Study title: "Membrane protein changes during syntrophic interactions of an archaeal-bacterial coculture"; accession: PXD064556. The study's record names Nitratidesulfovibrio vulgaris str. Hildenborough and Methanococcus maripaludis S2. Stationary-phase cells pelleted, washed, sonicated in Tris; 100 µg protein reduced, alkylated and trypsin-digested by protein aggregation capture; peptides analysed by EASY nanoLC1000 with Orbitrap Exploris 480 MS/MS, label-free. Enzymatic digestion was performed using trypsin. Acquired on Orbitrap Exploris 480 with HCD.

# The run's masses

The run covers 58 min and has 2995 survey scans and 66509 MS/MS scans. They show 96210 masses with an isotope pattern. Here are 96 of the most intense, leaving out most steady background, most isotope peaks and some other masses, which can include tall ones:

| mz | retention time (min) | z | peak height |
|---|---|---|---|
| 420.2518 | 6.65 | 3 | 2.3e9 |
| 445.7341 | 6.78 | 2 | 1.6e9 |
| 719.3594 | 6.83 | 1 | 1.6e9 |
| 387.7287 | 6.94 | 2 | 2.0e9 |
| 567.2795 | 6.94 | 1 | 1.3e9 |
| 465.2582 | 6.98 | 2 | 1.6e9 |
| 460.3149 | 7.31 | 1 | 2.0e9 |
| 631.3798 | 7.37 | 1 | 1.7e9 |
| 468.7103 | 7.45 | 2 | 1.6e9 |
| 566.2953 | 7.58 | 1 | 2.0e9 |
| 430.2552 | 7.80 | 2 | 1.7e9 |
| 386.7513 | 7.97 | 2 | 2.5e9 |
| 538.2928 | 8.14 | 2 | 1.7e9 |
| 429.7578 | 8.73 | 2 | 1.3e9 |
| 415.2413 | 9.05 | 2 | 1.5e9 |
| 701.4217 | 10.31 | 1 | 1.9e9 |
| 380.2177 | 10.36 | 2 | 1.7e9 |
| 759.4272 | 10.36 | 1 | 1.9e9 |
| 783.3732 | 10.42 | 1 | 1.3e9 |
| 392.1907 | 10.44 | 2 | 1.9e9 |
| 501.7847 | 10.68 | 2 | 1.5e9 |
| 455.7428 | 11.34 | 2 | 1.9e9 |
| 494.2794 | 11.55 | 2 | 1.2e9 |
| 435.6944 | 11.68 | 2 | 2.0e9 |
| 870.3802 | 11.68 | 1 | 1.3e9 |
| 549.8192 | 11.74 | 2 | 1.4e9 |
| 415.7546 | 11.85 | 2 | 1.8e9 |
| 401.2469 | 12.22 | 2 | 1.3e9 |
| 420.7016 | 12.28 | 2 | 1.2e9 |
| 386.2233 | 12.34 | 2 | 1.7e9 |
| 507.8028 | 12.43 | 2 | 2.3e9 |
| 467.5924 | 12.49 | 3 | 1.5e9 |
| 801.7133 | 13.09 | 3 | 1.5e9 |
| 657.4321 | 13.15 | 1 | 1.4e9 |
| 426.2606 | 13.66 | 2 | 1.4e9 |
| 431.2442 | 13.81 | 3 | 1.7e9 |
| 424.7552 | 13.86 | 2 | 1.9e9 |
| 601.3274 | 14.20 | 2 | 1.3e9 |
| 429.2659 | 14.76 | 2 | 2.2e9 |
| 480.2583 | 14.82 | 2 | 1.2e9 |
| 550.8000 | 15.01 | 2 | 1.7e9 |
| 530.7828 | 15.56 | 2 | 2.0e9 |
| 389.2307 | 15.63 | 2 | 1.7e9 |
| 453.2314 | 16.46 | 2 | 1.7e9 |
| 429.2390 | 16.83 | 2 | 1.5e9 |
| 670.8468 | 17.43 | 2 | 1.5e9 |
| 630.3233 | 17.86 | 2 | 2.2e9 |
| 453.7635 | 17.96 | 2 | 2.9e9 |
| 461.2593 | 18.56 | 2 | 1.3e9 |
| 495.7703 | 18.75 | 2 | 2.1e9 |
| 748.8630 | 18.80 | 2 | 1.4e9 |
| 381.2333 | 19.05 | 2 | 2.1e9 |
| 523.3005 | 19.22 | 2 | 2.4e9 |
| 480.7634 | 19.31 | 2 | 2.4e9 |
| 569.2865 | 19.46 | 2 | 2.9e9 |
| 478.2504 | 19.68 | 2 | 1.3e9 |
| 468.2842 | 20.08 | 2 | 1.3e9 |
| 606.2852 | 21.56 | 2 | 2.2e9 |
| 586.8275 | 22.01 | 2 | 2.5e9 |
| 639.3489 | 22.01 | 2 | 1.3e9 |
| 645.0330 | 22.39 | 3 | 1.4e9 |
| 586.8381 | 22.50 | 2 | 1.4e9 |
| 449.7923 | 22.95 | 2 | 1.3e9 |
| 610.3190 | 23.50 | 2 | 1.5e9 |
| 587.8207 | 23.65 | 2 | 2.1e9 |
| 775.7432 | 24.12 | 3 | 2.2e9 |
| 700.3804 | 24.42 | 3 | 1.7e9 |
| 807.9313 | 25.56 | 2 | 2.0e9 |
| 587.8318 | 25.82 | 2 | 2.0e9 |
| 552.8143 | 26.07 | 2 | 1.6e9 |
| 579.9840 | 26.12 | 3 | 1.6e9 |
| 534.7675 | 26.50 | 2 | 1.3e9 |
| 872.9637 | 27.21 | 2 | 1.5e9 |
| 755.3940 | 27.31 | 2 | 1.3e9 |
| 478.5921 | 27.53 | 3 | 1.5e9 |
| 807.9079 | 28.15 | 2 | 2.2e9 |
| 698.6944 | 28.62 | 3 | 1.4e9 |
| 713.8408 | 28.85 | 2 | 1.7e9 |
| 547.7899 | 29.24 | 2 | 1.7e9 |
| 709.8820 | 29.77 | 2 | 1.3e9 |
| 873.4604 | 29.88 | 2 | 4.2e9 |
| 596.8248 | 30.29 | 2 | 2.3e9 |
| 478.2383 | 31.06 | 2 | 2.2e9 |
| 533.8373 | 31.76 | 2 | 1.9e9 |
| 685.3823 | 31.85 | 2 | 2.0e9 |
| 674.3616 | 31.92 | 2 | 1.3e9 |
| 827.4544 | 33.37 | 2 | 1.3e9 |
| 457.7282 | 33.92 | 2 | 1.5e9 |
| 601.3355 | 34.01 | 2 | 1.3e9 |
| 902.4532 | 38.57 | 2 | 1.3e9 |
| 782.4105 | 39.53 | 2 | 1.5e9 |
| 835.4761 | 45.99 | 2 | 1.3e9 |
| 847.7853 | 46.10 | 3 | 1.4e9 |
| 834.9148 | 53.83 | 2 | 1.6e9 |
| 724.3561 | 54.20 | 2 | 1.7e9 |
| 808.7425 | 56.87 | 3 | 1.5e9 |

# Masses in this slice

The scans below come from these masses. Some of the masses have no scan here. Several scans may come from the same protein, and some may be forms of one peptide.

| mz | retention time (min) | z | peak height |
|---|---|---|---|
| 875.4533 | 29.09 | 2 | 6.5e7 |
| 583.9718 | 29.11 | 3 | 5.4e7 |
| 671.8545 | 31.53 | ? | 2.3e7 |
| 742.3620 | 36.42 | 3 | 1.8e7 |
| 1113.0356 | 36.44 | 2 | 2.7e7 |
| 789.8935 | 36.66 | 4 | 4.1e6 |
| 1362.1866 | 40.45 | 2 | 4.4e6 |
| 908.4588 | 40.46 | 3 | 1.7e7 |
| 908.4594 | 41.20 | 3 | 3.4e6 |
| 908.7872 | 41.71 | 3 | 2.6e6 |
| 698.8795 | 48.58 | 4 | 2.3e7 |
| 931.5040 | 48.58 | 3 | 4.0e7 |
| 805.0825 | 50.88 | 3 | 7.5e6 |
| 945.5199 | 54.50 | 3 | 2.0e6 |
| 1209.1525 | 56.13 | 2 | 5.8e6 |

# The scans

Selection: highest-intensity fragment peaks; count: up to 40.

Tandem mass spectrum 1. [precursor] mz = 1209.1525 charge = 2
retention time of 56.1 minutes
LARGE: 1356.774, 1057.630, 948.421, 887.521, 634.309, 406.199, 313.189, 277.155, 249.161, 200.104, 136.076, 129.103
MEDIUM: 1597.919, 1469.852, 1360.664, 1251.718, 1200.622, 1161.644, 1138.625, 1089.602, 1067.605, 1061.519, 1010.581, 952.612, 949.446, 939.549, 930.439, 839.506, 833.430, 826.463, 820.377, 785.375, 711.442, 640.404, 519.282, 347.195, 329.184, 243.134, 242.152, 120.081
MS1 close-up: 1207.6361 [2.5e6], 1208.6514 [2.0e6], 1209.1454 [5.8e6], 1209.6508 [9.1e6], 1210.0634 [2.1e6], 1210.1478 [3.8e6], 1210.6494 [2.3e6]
Peak assignments: 347.195 [y3+]; 887.521 [y8+]; 1057.630 [y9+]; 1356.774 [y12+]; 1469.852 [y13+]; 1597.919 [y15+]; 277.155 [b2+]; 406.199 [b3+]; 519.282 [b4+]; 634.309 [b5+]; 820.377 [b7+]; 1061.519 [b10+]; 1360.664 [b13+]; 329.184 [y3-H2O+]; 249.161 [a2+]; 1200.622 [p-NH3++]; 200.104 [int AQ]; 242.152 [int QL]; 243.134 [int IE]; 313.189 [int LAQ]; 136.076 [Imm-Y]
Peptide candidates:
1. YIELDGEGAIDAIK[+42.0106]DKLLAQLS - 85%
Source protein: Adenylate kinase (adk, Q72AR0, Nitratidesulfovibrio vulgaris)

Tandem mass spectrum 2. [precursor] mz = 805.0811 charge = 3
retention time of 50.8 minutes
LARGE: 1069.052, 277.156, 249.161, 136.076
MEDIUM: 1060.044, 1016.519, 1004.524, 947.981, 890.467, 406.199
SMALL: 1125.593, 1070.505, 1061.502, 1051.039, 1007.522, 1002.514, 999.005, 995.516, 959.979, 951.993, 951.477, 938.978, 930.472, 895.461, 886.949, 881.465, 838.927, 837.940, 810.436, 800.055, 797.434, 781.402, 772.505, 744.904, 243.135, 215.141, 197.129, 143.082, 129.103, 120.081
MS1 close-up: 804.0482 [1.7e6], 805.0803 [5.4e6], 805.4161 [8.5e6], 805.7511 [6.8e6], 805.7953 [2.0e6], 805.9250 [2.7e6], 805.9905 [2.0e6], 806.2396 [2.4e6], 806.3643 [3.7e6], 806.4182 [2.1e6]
Peak assignments: 797.434 [y15++]; 890.467 [y17++]; 947.981 [y18++]; 1004.524 [y19++]; 1069.052 [y20++]; 1125.593 [y21++]; 277.156 [b2+]; 406.199 [b3+]; 881.465 [y17-H2O++]; 938.978 [y18-H2O++]; 995.516 [y19-H2O++]; 1060.044 [y20-H2O++]; 249.161 [a2+]; 215.141 [int IE-CO]; 243.135 [int IE]; 136.076 [Imm-Y]
Peptide candidates:
1. YIELDGEGAIDAIKDKLLAQLS with a calcium ion in place of two protons (+37.947 Da) (unlocalised) - 40%
Source protein: Adenylate kinase (adk, Q72AR0, Nitratidesulfovibrio vulgaris), if the peptide is right

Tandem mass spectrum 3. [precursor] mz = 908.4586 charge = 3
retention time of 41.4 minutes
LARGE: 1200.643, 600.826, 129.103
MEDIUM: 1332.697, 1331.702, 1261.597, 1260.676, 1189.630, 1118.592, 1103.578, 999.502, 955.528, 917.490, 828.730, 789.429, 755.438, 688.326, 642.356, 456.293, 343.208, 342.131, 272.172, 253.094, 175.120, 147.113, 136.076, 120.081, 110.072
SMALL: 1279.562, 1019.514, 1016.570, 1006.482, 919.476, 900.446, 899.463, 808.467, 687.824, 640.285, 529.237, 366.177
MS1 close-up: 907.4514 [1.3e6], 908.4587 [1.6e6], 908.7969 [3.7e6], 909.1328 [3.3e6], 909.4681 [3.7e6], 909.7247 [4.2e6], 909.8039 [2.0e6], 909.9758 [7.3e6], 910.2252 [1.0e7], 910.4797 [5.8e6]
Peak assignments: 147.113 [y1+]; 955.528 [y8+]; 1118.592 [y9+]; 1189.630 [y10+]; 1260.676 [y11+]; 1331.702 [y12+]; 253.094 [b2+]; 366.177 [b3+]; 529.237 [b4+]; 1279.562 [b11+]; 640.285 [b11++]; 129.103 [y1-H2O+]; 687.824 [b12-H2O++]; 110.072 [Imm-H]; 120.081 [Imm-F]; 136.076 [Imm-Y]; 688.326 [b12-H2O++ M+1]; 1332.697 [y12+ M+1]
Peptide candidates:
1. HDIYYNTVDGTLAAAYFYKDLAAK - 99%
Source protein: Adenylate kinase (adk, Q72AR0, Nitratidesulfovibrio vulgaris)

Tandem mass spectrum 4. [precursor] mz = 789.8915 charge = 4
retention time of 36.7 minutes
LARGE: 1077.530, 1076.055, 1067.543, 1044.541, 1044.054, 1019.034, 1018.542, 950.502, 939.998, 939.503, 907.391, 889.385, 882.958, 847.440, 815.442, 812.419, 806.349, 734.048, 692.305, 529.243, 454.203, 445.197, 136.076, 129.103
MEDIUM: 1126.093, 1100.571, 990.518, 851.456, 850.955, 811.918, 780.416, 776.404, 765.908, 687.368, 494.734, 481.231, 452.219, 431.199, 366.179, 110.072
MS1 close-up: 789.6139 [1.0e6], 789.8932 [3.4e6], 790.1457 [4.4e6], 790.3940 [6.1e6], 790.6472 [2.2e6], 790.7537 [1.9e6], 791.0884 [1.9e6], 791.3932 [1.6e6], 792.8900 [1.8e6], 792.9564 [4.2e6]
Peak assignments: 452.219 [y4+]; 950.502 [y9+]; 776.404 [y13++]; 811.918 [y14++]; 847.440 [y15++]; 882.958 [y16++]; 939.503 [y17++]; 1018.542 [y19++]; 1076.055 [y20++]; 366.179 [b3+]; 529.243 [b4+]; 692.305 [b5+]; 806.349 [b6+]; 907.391 [b7+]; 454.203 [b7++]; 129.103 [y1-H2O+]; 815.442 [y15-CH4SO++]; 850.955 [y16-CH4SO++]; 1044.054 [y20-CH4SO++]; 1067.543 [y20-NH3++]; 889.385 [b7-H2O+]; 445.197 [b7-H2O++]; 494.734 [b8-H2O++]; 110.072 [Imm-H]; 136.076 [Imm-Y]; 812.419 [y14++ M+1]; 851.456 [y16-CH4SO++ M+1]; 939.998 [y17++ M+1]
Peptide candidates:
1. HDIYYNTVDGTLAAAYFYKDLAAKGM[+15.9949]TK - 99%
Source protein: Adenylate kinase (adk, Q72AR0, Nitratidesulfovibrio vulgaris)

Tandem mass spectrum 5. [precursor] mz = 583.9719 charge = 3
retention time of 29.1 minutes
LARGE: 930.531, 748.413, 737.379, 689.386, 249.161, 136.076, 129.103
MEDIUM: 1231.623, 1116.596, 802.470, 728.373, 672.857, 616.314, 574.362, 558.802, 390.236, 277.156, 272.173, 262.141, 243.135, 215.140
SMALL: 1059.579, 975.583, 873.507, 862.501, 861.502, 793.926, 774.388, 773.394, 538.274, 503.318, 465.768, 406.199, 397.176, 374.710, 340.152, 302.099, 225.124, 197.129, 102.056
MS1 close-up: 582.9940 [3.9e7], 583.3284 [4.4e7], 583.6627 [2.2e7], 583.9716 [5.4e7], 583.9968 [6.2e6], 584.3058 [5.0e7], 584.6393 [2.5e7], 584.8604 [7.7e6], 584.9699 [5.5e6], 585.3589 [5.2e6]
Relative to scan 1, the neutral mass is about 667.40 Da lighter. Shared peaks include that scan's b2+ and b3+. Moved by the same mass: scan 1's y9+ to 390.236 (y3+ here), y12+ to 689.386 (y6+ here), y13+ to 802.470 (y7+ here), y15+ to 930.531 (y9+ here).
Peak assignments: 262.141 [y2+]; 390.236 [y3+]; 503.318 [y4+]; 574.362 [y5+]; 689.386 [y6+]; 802.470 [y7+]; 873.507 [y8+]; 930.531 [y9+]; 465.768 [y9++]; 1059.579 [y10+]; 1116.596 [y11+]; 558.802 [y11++]; 1231.623 [y12+]; 616.314 [y12++]; 672.857 [y13++]; 737.379 [y14++]; 793.926 [y15++]; 277.156 [b2+]; 406.199 [b3+]; 129.103 [y1-H2O+]; 728.373 [y14-H2O++]; 249.161 [a2+]; 215.140 [int IE-CO]; 225.124 [int IE-H2O]; 243.135 [int IE]; 302.099 [int DGE]; 102.056 [Imm-E]; 136.076 [Imm-Y]
Peptide candidates:
1. YIELDGEGAIDAIKDK - 99%
Source protein: Adenylate kinase (adk, Q72AR0, Nitratidesulfovibrio vulgaris)
Apparently also in the isolation window: VKDMADIILPLHEPR [z=3] - 272.173 [y2+]; 538.274 [y4+]; 748.413 [y6+]; 773.394 [b7+]; 861.502 [y7+]

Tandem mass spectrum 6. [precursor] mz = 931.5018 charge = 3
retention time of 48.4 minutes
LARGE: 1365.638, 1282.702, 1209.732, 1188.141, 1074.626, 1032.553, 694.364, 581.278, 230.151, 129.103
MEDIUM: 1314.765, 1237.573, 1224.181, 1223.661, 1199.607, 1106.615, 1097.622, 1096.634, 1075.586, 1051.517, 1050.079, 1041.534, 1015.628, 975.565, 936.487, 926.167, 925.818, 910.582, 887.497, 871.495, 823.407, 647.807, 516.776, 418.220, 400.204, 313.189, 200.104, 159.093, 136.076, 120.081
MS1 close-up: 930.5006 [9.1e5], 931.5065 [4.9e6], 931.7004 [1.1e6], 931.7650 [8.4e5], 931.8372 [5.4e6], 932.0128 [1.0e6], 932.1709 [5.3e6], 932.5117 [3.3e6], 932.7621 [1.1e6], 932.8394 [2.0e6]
Peak assignments: 1015.628 [y9+]; 1314.765 [y12+]; 871.495 [y17++]; 1050.079 [y20++]; 1106.615 [y21++]; 418.220 [b4+]; 581.278 [b5+]; 694.364 [b6+]; 823.407 [b7+]; 936.487 [b8+]; 1051.517 [b9+]; 1237.573 [b11+]; 647.807 [b12++]; 1365.638 [b13+]; 1188.141 [b22++]; 1223.661 [b23++]; 1097.622 [y21-H2O++]; 400.204 [b4-H2O+]; 925.818 [p-NH3+++]; 200.104 [int AQ]; 230.151 [int TK]; 313.189 [int LAQ]; 136.076 [Imm-Y]
Peptide candidates:
1. GMTKYIELDGEGAIDAIKDKLLAQLS - 99%
Source protein: Adenylate kinase (adk, Q72AR0, Nitratidesulfovibrio vulgaris)

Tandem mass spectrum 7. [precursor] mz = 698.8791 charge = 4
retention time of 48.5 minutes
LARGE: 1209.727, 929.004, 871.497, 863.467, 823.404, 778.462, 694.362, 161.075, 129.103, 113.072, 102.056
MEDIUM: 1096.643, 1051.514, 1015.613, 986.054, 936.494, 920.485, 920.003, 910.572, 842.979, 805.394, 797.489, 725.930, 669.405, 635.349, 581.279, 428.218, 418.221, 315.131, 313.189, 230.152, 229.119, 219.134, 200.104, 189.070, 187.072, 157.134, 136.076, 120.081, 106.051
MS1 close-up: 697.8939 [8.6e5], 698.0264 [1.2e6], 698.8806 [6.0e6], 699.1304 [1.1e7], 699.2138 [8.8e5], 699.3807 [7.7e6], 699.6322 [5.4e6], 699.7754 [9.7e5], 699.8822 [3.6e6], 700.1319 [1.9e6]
The same neutral mass as scan 6, at another charge and at about the same time. The peaks in common include that scan's b5+, b6+, b7+, b8+, b9+, y9+ and y17++.
Peak assignments: 106.051 [y1+]; 219.134 [y2+]; 1015.613 [y9+]; 778.462 [y15++]; 842.979 [y16++]; 871.497 [y17++]; 929.004 [y18++]; 189.070 [b2+]; 581.279 [b5+]; 694.362 [b6+]; 823.404 [b7+]; 936.494 [b8+]; 1051.514 [b9+]; 920.003 [y18-H2O++]; 920.485 [y18-NH3++]; 805.394 [b7-H2O+]; 161.075 [a2+]; 187.072 [int GE]; 200.104 [int AQ]; 229.119 [int LD]; 230.152 [int TK]; 313.189 [int LAQ]; 315.131 [int GEGA]; 102.056 [Imm-E]; 136.076 [Imm-Y]
Peptide candidates:
1. GMTKYIELDGEGAIDAIKDKLLAQLS - 90%
Source protein: Adenylate kinase (adk, Q72AR0, Nitratidesulfovibrio vulgaris)

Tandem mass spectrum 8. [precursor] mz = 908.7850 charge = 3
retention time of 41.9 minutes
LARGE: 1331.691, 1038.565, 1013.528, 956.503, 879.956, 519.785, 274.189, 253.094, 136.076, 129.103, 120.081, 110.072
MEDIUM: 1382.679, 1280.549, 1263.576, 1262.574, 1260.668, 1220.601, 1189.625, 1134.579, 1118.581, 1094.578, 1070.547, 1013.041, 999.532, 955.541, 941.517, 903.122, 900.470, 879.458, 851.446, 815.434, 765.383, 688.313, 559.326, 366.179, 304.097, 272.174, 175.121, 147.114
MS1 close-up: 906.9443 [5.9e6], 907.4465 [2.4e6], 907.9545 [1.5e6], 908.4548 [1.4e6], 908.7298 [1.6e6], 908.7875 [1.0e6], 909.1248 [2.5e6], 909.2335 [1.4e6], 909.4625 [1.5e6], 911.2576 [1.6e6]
Relative to scan 3, the neutral mass is about 0.98 Da heavier. The peaks in common include that scan's b2+, b3+, y1+, y8+, y9+, y10+, y11+ and y12+. Moved by the same mass: scan 3's b11+ to 1280.549.
Peak assignments: 147.114 [y1+]; 955.541 [y8+]; 1118.581 [y9+]; 1189.625 [y10+]; 1260.668 [y11+]; 1331.691 [y12+]; 253.094 [b2+]; 366.179 [b3+]; 1280.549 [b11+]; 129.103 [y1-H2O+]; 900.470 [y17-NH3++]; 688.313 [b12-H2O++]; 110.072 [Imm-H]; 120.081 [Imm-F]; 136.076 [Imm-Y]
Peptide candidates:
1. HDIYYN[+0.9840]TVDGTLAAAYFYKDLAAK - 75%
Source protein: Adenylate kinase (adk, Q72AR0, Nitratidesulfovibrio vulgaris), if the peptide is right

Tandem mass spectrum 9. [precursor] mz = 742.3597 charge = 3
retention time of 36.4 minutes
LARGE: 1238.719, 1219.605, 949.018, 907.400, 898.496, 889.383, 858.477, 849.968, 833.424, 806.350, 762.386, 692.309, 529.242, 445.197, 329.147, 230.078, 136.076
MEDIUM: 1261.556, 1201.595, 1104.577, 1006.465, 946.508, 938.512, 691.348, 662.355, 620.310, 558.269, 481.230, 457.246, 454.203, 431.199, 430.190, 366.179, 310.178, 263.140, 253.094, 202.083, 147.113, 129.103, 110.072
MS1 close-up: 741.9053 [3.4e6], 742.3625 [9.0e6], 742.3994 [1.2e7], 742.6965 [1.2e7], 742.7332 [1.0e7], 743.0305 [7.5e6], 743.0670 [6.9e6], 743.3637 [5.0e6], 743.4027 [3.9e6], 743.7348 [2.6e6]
Against scan 3, this peptide measures about 498.30 Da lighter. Shared peaks include that scan's b2+, b3+, b4+ and y1+. Moved by the same mass: that scan's y9+ to 620.310 (y4+ here), y10+ to 691.348 (y5+ here), y11+ to 762.386 (y6+ here), y12+ to 833.424 (y7+ here).
Peak assignments: 147.113 [y1+]; 310.178 [y2+]; 457.246 [y3+]; 620.310 [y4+]; 691.348 [y5+]; 762.386 [y6+]; 833.424 [y7+]; 946.508 [y8+]; 1104.577 [y10+]; 1219.605 [y11+]; 253.094 [b2+]; 366.179 [b3+]; 529.242 [b4+]; 692.309 [b5+]; 806.350 [b6+]; 907.400 [b7+]; 454.203 [b7++]; 1006.465 [b8+]; 129.103 [y1-H2O+]; 1201.595 [y11-H2O+]; 889.383 [b7-H2O+]; 445.197 [b7-H2O++]; 1261.556 [b11-H2O+]; 110.072 [Imm-H]; 136.076 [Imm-Y]
Peptide candidates:
1. HDIYYNTVDGTLAAAYFYK - 99%
Source protein: Adenylate kinase (adk, Q72AR0, Nitratidesulfovibrio vulgaris)
Apparently also in the isolation window: NDVTPPPHEPGLLPVWLSEK [z=3] - 230.078 [b2+]; 329.147 [b3+]; 662.355 [y5+]; 858.477 [y7+]; 1238.719 [y11+]

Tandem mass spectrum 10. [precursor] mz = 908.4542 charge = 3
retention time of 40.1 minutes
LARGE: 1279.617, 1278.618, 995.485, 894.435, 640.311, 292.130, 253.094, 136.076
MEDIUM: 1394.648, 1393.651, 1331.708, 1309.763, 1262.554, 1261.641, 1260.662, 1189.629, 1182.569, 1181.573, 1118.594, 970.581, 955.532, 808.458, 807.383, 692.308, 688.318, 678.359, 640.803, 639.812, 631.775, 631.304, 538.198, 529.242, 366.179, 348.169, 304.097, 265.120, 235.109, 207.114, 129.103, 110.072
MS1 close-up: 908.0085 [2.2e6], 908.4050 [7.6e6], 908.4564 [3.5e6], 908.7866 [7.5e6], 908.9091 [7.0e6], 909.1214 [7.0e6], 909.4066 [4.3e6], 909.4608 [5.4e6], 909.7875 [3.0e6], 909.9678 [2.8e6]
Same precursor as scan 3. Shared peaks include scan 3's b2+, b3+, b4+, y8+, y9+, y10+, y11+ and y12+.
Peak assignments: 808.458 [y7+]; 955.532 [y8+]; 1118.594 [y9+]; 1189.629 [y10+]; 1260.662 [y11+]; 1331.708 [y12+]; 253.094 [b2+]; 366.179 [b3+]; 529.242 [b4+]; 692.308 [b5+]; 129.103 [y1-H2O+]; 348.169 [b3-H2O+]; 631.775 [b11-NH3++]; 688.318 [b12-NH3++]; 110.072 [Imm-H]; 136.076 [Imm-Y]
Peptide candidates:
1. HDIYYNTVDGTLAAAYFYKDLAAK - 90%
Source protein: Adenylate kinase (adk, Q72AR0, Nitratidesulfovibrio vulgaris)
Apparently also in the isolation window: AYGMDPWTSEAADVFR [z=2] - 235.109 [b2+]; 292.130 [b3+]; 538.198 [b5+]; 678.359 [y6+]; 894.435 [y8+]; 995.485 [y9+]; 1278.618 [y11+]; 1393.651 [y12+]

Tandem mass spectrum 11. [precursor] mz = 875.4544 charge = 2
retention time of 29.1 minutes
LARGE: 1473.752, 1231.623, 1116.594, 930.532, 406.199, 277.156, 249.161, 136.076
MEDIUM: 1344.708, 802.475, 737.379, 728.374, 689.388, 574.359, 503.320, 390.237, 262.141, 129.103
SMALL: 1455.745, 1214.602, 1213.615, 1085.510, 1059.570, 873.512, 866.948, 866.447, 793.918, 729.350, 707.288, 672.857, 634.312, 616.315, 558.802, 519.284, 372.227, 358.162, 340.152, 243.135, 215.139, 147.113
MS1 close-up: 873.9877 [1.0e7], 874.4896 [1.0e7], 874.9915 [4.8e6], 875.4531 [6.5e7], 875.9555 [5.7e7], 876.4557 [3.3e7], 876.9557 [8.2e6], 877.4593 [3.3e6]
The same neutral mass as scan 5, in a different charge state and at about the same time. The peaks in common include that scan's y10+, y11+, y11++, y12+, y12++, y13++, y14++ and y15++.
Peak assignments: 147.113 [y1+]; 262.141 [y2+]; 390.237 [y3+]; 503.320 [y4+]; 574.359 [y5+]; 689.388 [y6+]; 802.475 [y7+]; 873.512 [y8+]; 930.532 [y9+]; 1059.570 [y10+]; 1116.594 [y11+]; 558.802 [y11++]; 1231.623 [y12+]; 616.315 [y12++]; 1344.708 [y13+]; 672.857 [y13++]; 1473.752 [y14+]; 737.379 [y14++]; 793.918 [y15++]; 277.156 [b2+]; 406.199 [b3+]; 519.284 [b4+]; 634.312 [b5+]; 129.103 [y1-H2O+]; 372.227 [y3-H2O+]; 1213.615 [y12-H2O+]; 1214.602 [y12-NH3+]; 1455.745 [y14-H2O+]; 728.374 [y14-H2O++]; 249.161 [a2+]; 866.447 [p-H2O++]; 866.948 [p-NH3++]; 215.139 [int IE-CO]; 243.135 [int IE]; 340.152 [int ELD-H2O]; 358.162 [int ELD]; 136.076 [Imm-Y]
Peptide candidates:
1. YIELDGEGAIDAIKDK - 99%
Source protein: Adenylate kinase (adk, Q72AR0, Nitratidesulfovibrio vulgaris)

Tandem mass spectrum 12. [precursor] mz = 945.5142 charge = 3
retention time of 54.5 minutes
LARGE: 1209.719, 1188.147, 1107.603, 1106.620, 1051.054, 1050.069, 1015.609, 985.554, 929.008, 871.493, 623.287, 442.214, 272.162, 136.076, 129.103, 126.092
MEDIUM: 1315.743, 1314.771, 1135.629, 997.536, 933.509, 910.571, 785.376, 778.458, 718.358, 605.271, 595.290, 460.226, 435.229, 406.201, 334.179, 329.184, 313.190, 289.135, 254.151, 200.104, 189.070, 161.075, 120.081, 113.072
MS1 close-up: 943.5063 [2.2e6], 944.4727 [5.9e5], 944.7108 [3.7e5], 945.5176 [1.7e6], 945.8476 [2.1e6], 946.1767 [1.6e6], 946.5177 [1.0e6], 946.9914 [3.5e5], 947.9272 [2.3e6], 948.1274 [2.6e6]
Compared with scan 7, the neutral mass is about 42.03 Da heavier. Recurring here: that scan's b2+, y9+, y15++, y17++ and y18++.
Peak assignments: 1015.609 [y9+]; 1314.771 [y12+]; 778.458 [y15++]; 871.493 [y17++]; 929.008 [y18++]; 985.554 [y19++]; 1050.069 [y20++]; 1106.620 [y21++]; 1188.147 [y22++]; 189.070 [b2+]; 460.226 [b4+]; 623.287 [b5+]; 329.184 [y3-H2O+]; 442.214 [b4-H2O+]; 605.271 [b5-H2O+]; 718.358 [b6-H2O+]; 161.075 [a2+]; 200.104 [int AQ]; 254.151 [int TK[+42.0106]-H2O]; 272.162 [int TK[+42.0106]]; 313.190 [int LAQ]; 334.179 [int K[+42.0106]Y]; 406.201 [int YIE]; 435.229 [int TK[+42.0106]Y]; 126.092 [Imm-K(ac)-NH3]; 136.076 [Imm-Y]
Peptide candidates:
1. GMTK[+42.0106]YIELDGEGAIDAIKDKLLAQLS - 90%
Source protein: Adenylate kinase (adk, Q72AR0, Nitratidesulfovibrio vulgaris)

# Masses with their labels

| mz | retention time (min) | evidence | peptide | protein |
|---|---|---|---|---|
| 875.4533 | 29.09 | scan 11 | YIELDGEGAIDAIKDK | adk |
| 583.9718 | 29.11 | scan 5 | YIELDGEGAIDAIKDK | adk |
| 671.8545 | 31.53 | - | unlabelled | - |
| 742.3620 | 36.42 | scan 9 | HDIYYNTVDGTLAAAYFYK | adk |
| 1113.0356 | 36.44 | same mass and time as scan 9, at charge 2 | HDIYYNTVDGTLAAAYFYK | adk |
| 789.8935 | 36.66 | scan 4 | HDIYYNTVDGTLAAAYFYKDLAAKGM[+15.9949]TK | adk |
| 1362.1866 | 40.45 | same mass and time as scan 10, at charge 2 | HDIYYNTVDGTLAAAYFYKDLAAK | adk |
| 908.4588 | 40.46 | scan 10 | HDIYYNTVDGTLAAAYFYKDLAAK | adk |
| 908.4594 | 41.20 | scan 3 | HDIYYNTVDGTLAAAYFYKDLAAK | adk |
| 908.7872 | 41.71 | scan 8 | HDIYYN[+0.9840]TVDGTLAAAYFYKDLAAK (uncertain) | adk, if the peptide is right |
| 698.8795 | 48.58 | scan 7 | GMTKYIELDGEGAIDAIKDKLLAQLS | adk |
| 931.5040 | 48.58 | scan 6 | GMTKYIELDGEGAIDAIKDKLLAQLS | adk |
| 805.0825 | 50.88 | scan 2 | YIELDGEGAIDAIKDKLLAQLS and a calcium ion in place of two protons (+37.947 Da), position not fixed by the fragments (only a guess) | adk, if the peptide is right |
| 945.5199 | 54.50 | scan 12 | GMTK[+42.0106]YIELDGEGAIDAIKDKLLAQLS | adk |
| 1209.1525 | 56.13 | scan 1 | YIELDGEGAIDAIK[+42.0106]DKLLAQLS | adk |

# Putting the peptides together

- Scans 1, 3, 4, 5, 6, 7, 9, 10, 11 and 12: 6 peptides of Adenylate kinase (adk, Q72AR0, Nitratidesulfovibrio vulgaris). These scans cover residues 174-223 of its 223 residues. Scans 2 and 8 may belong here too.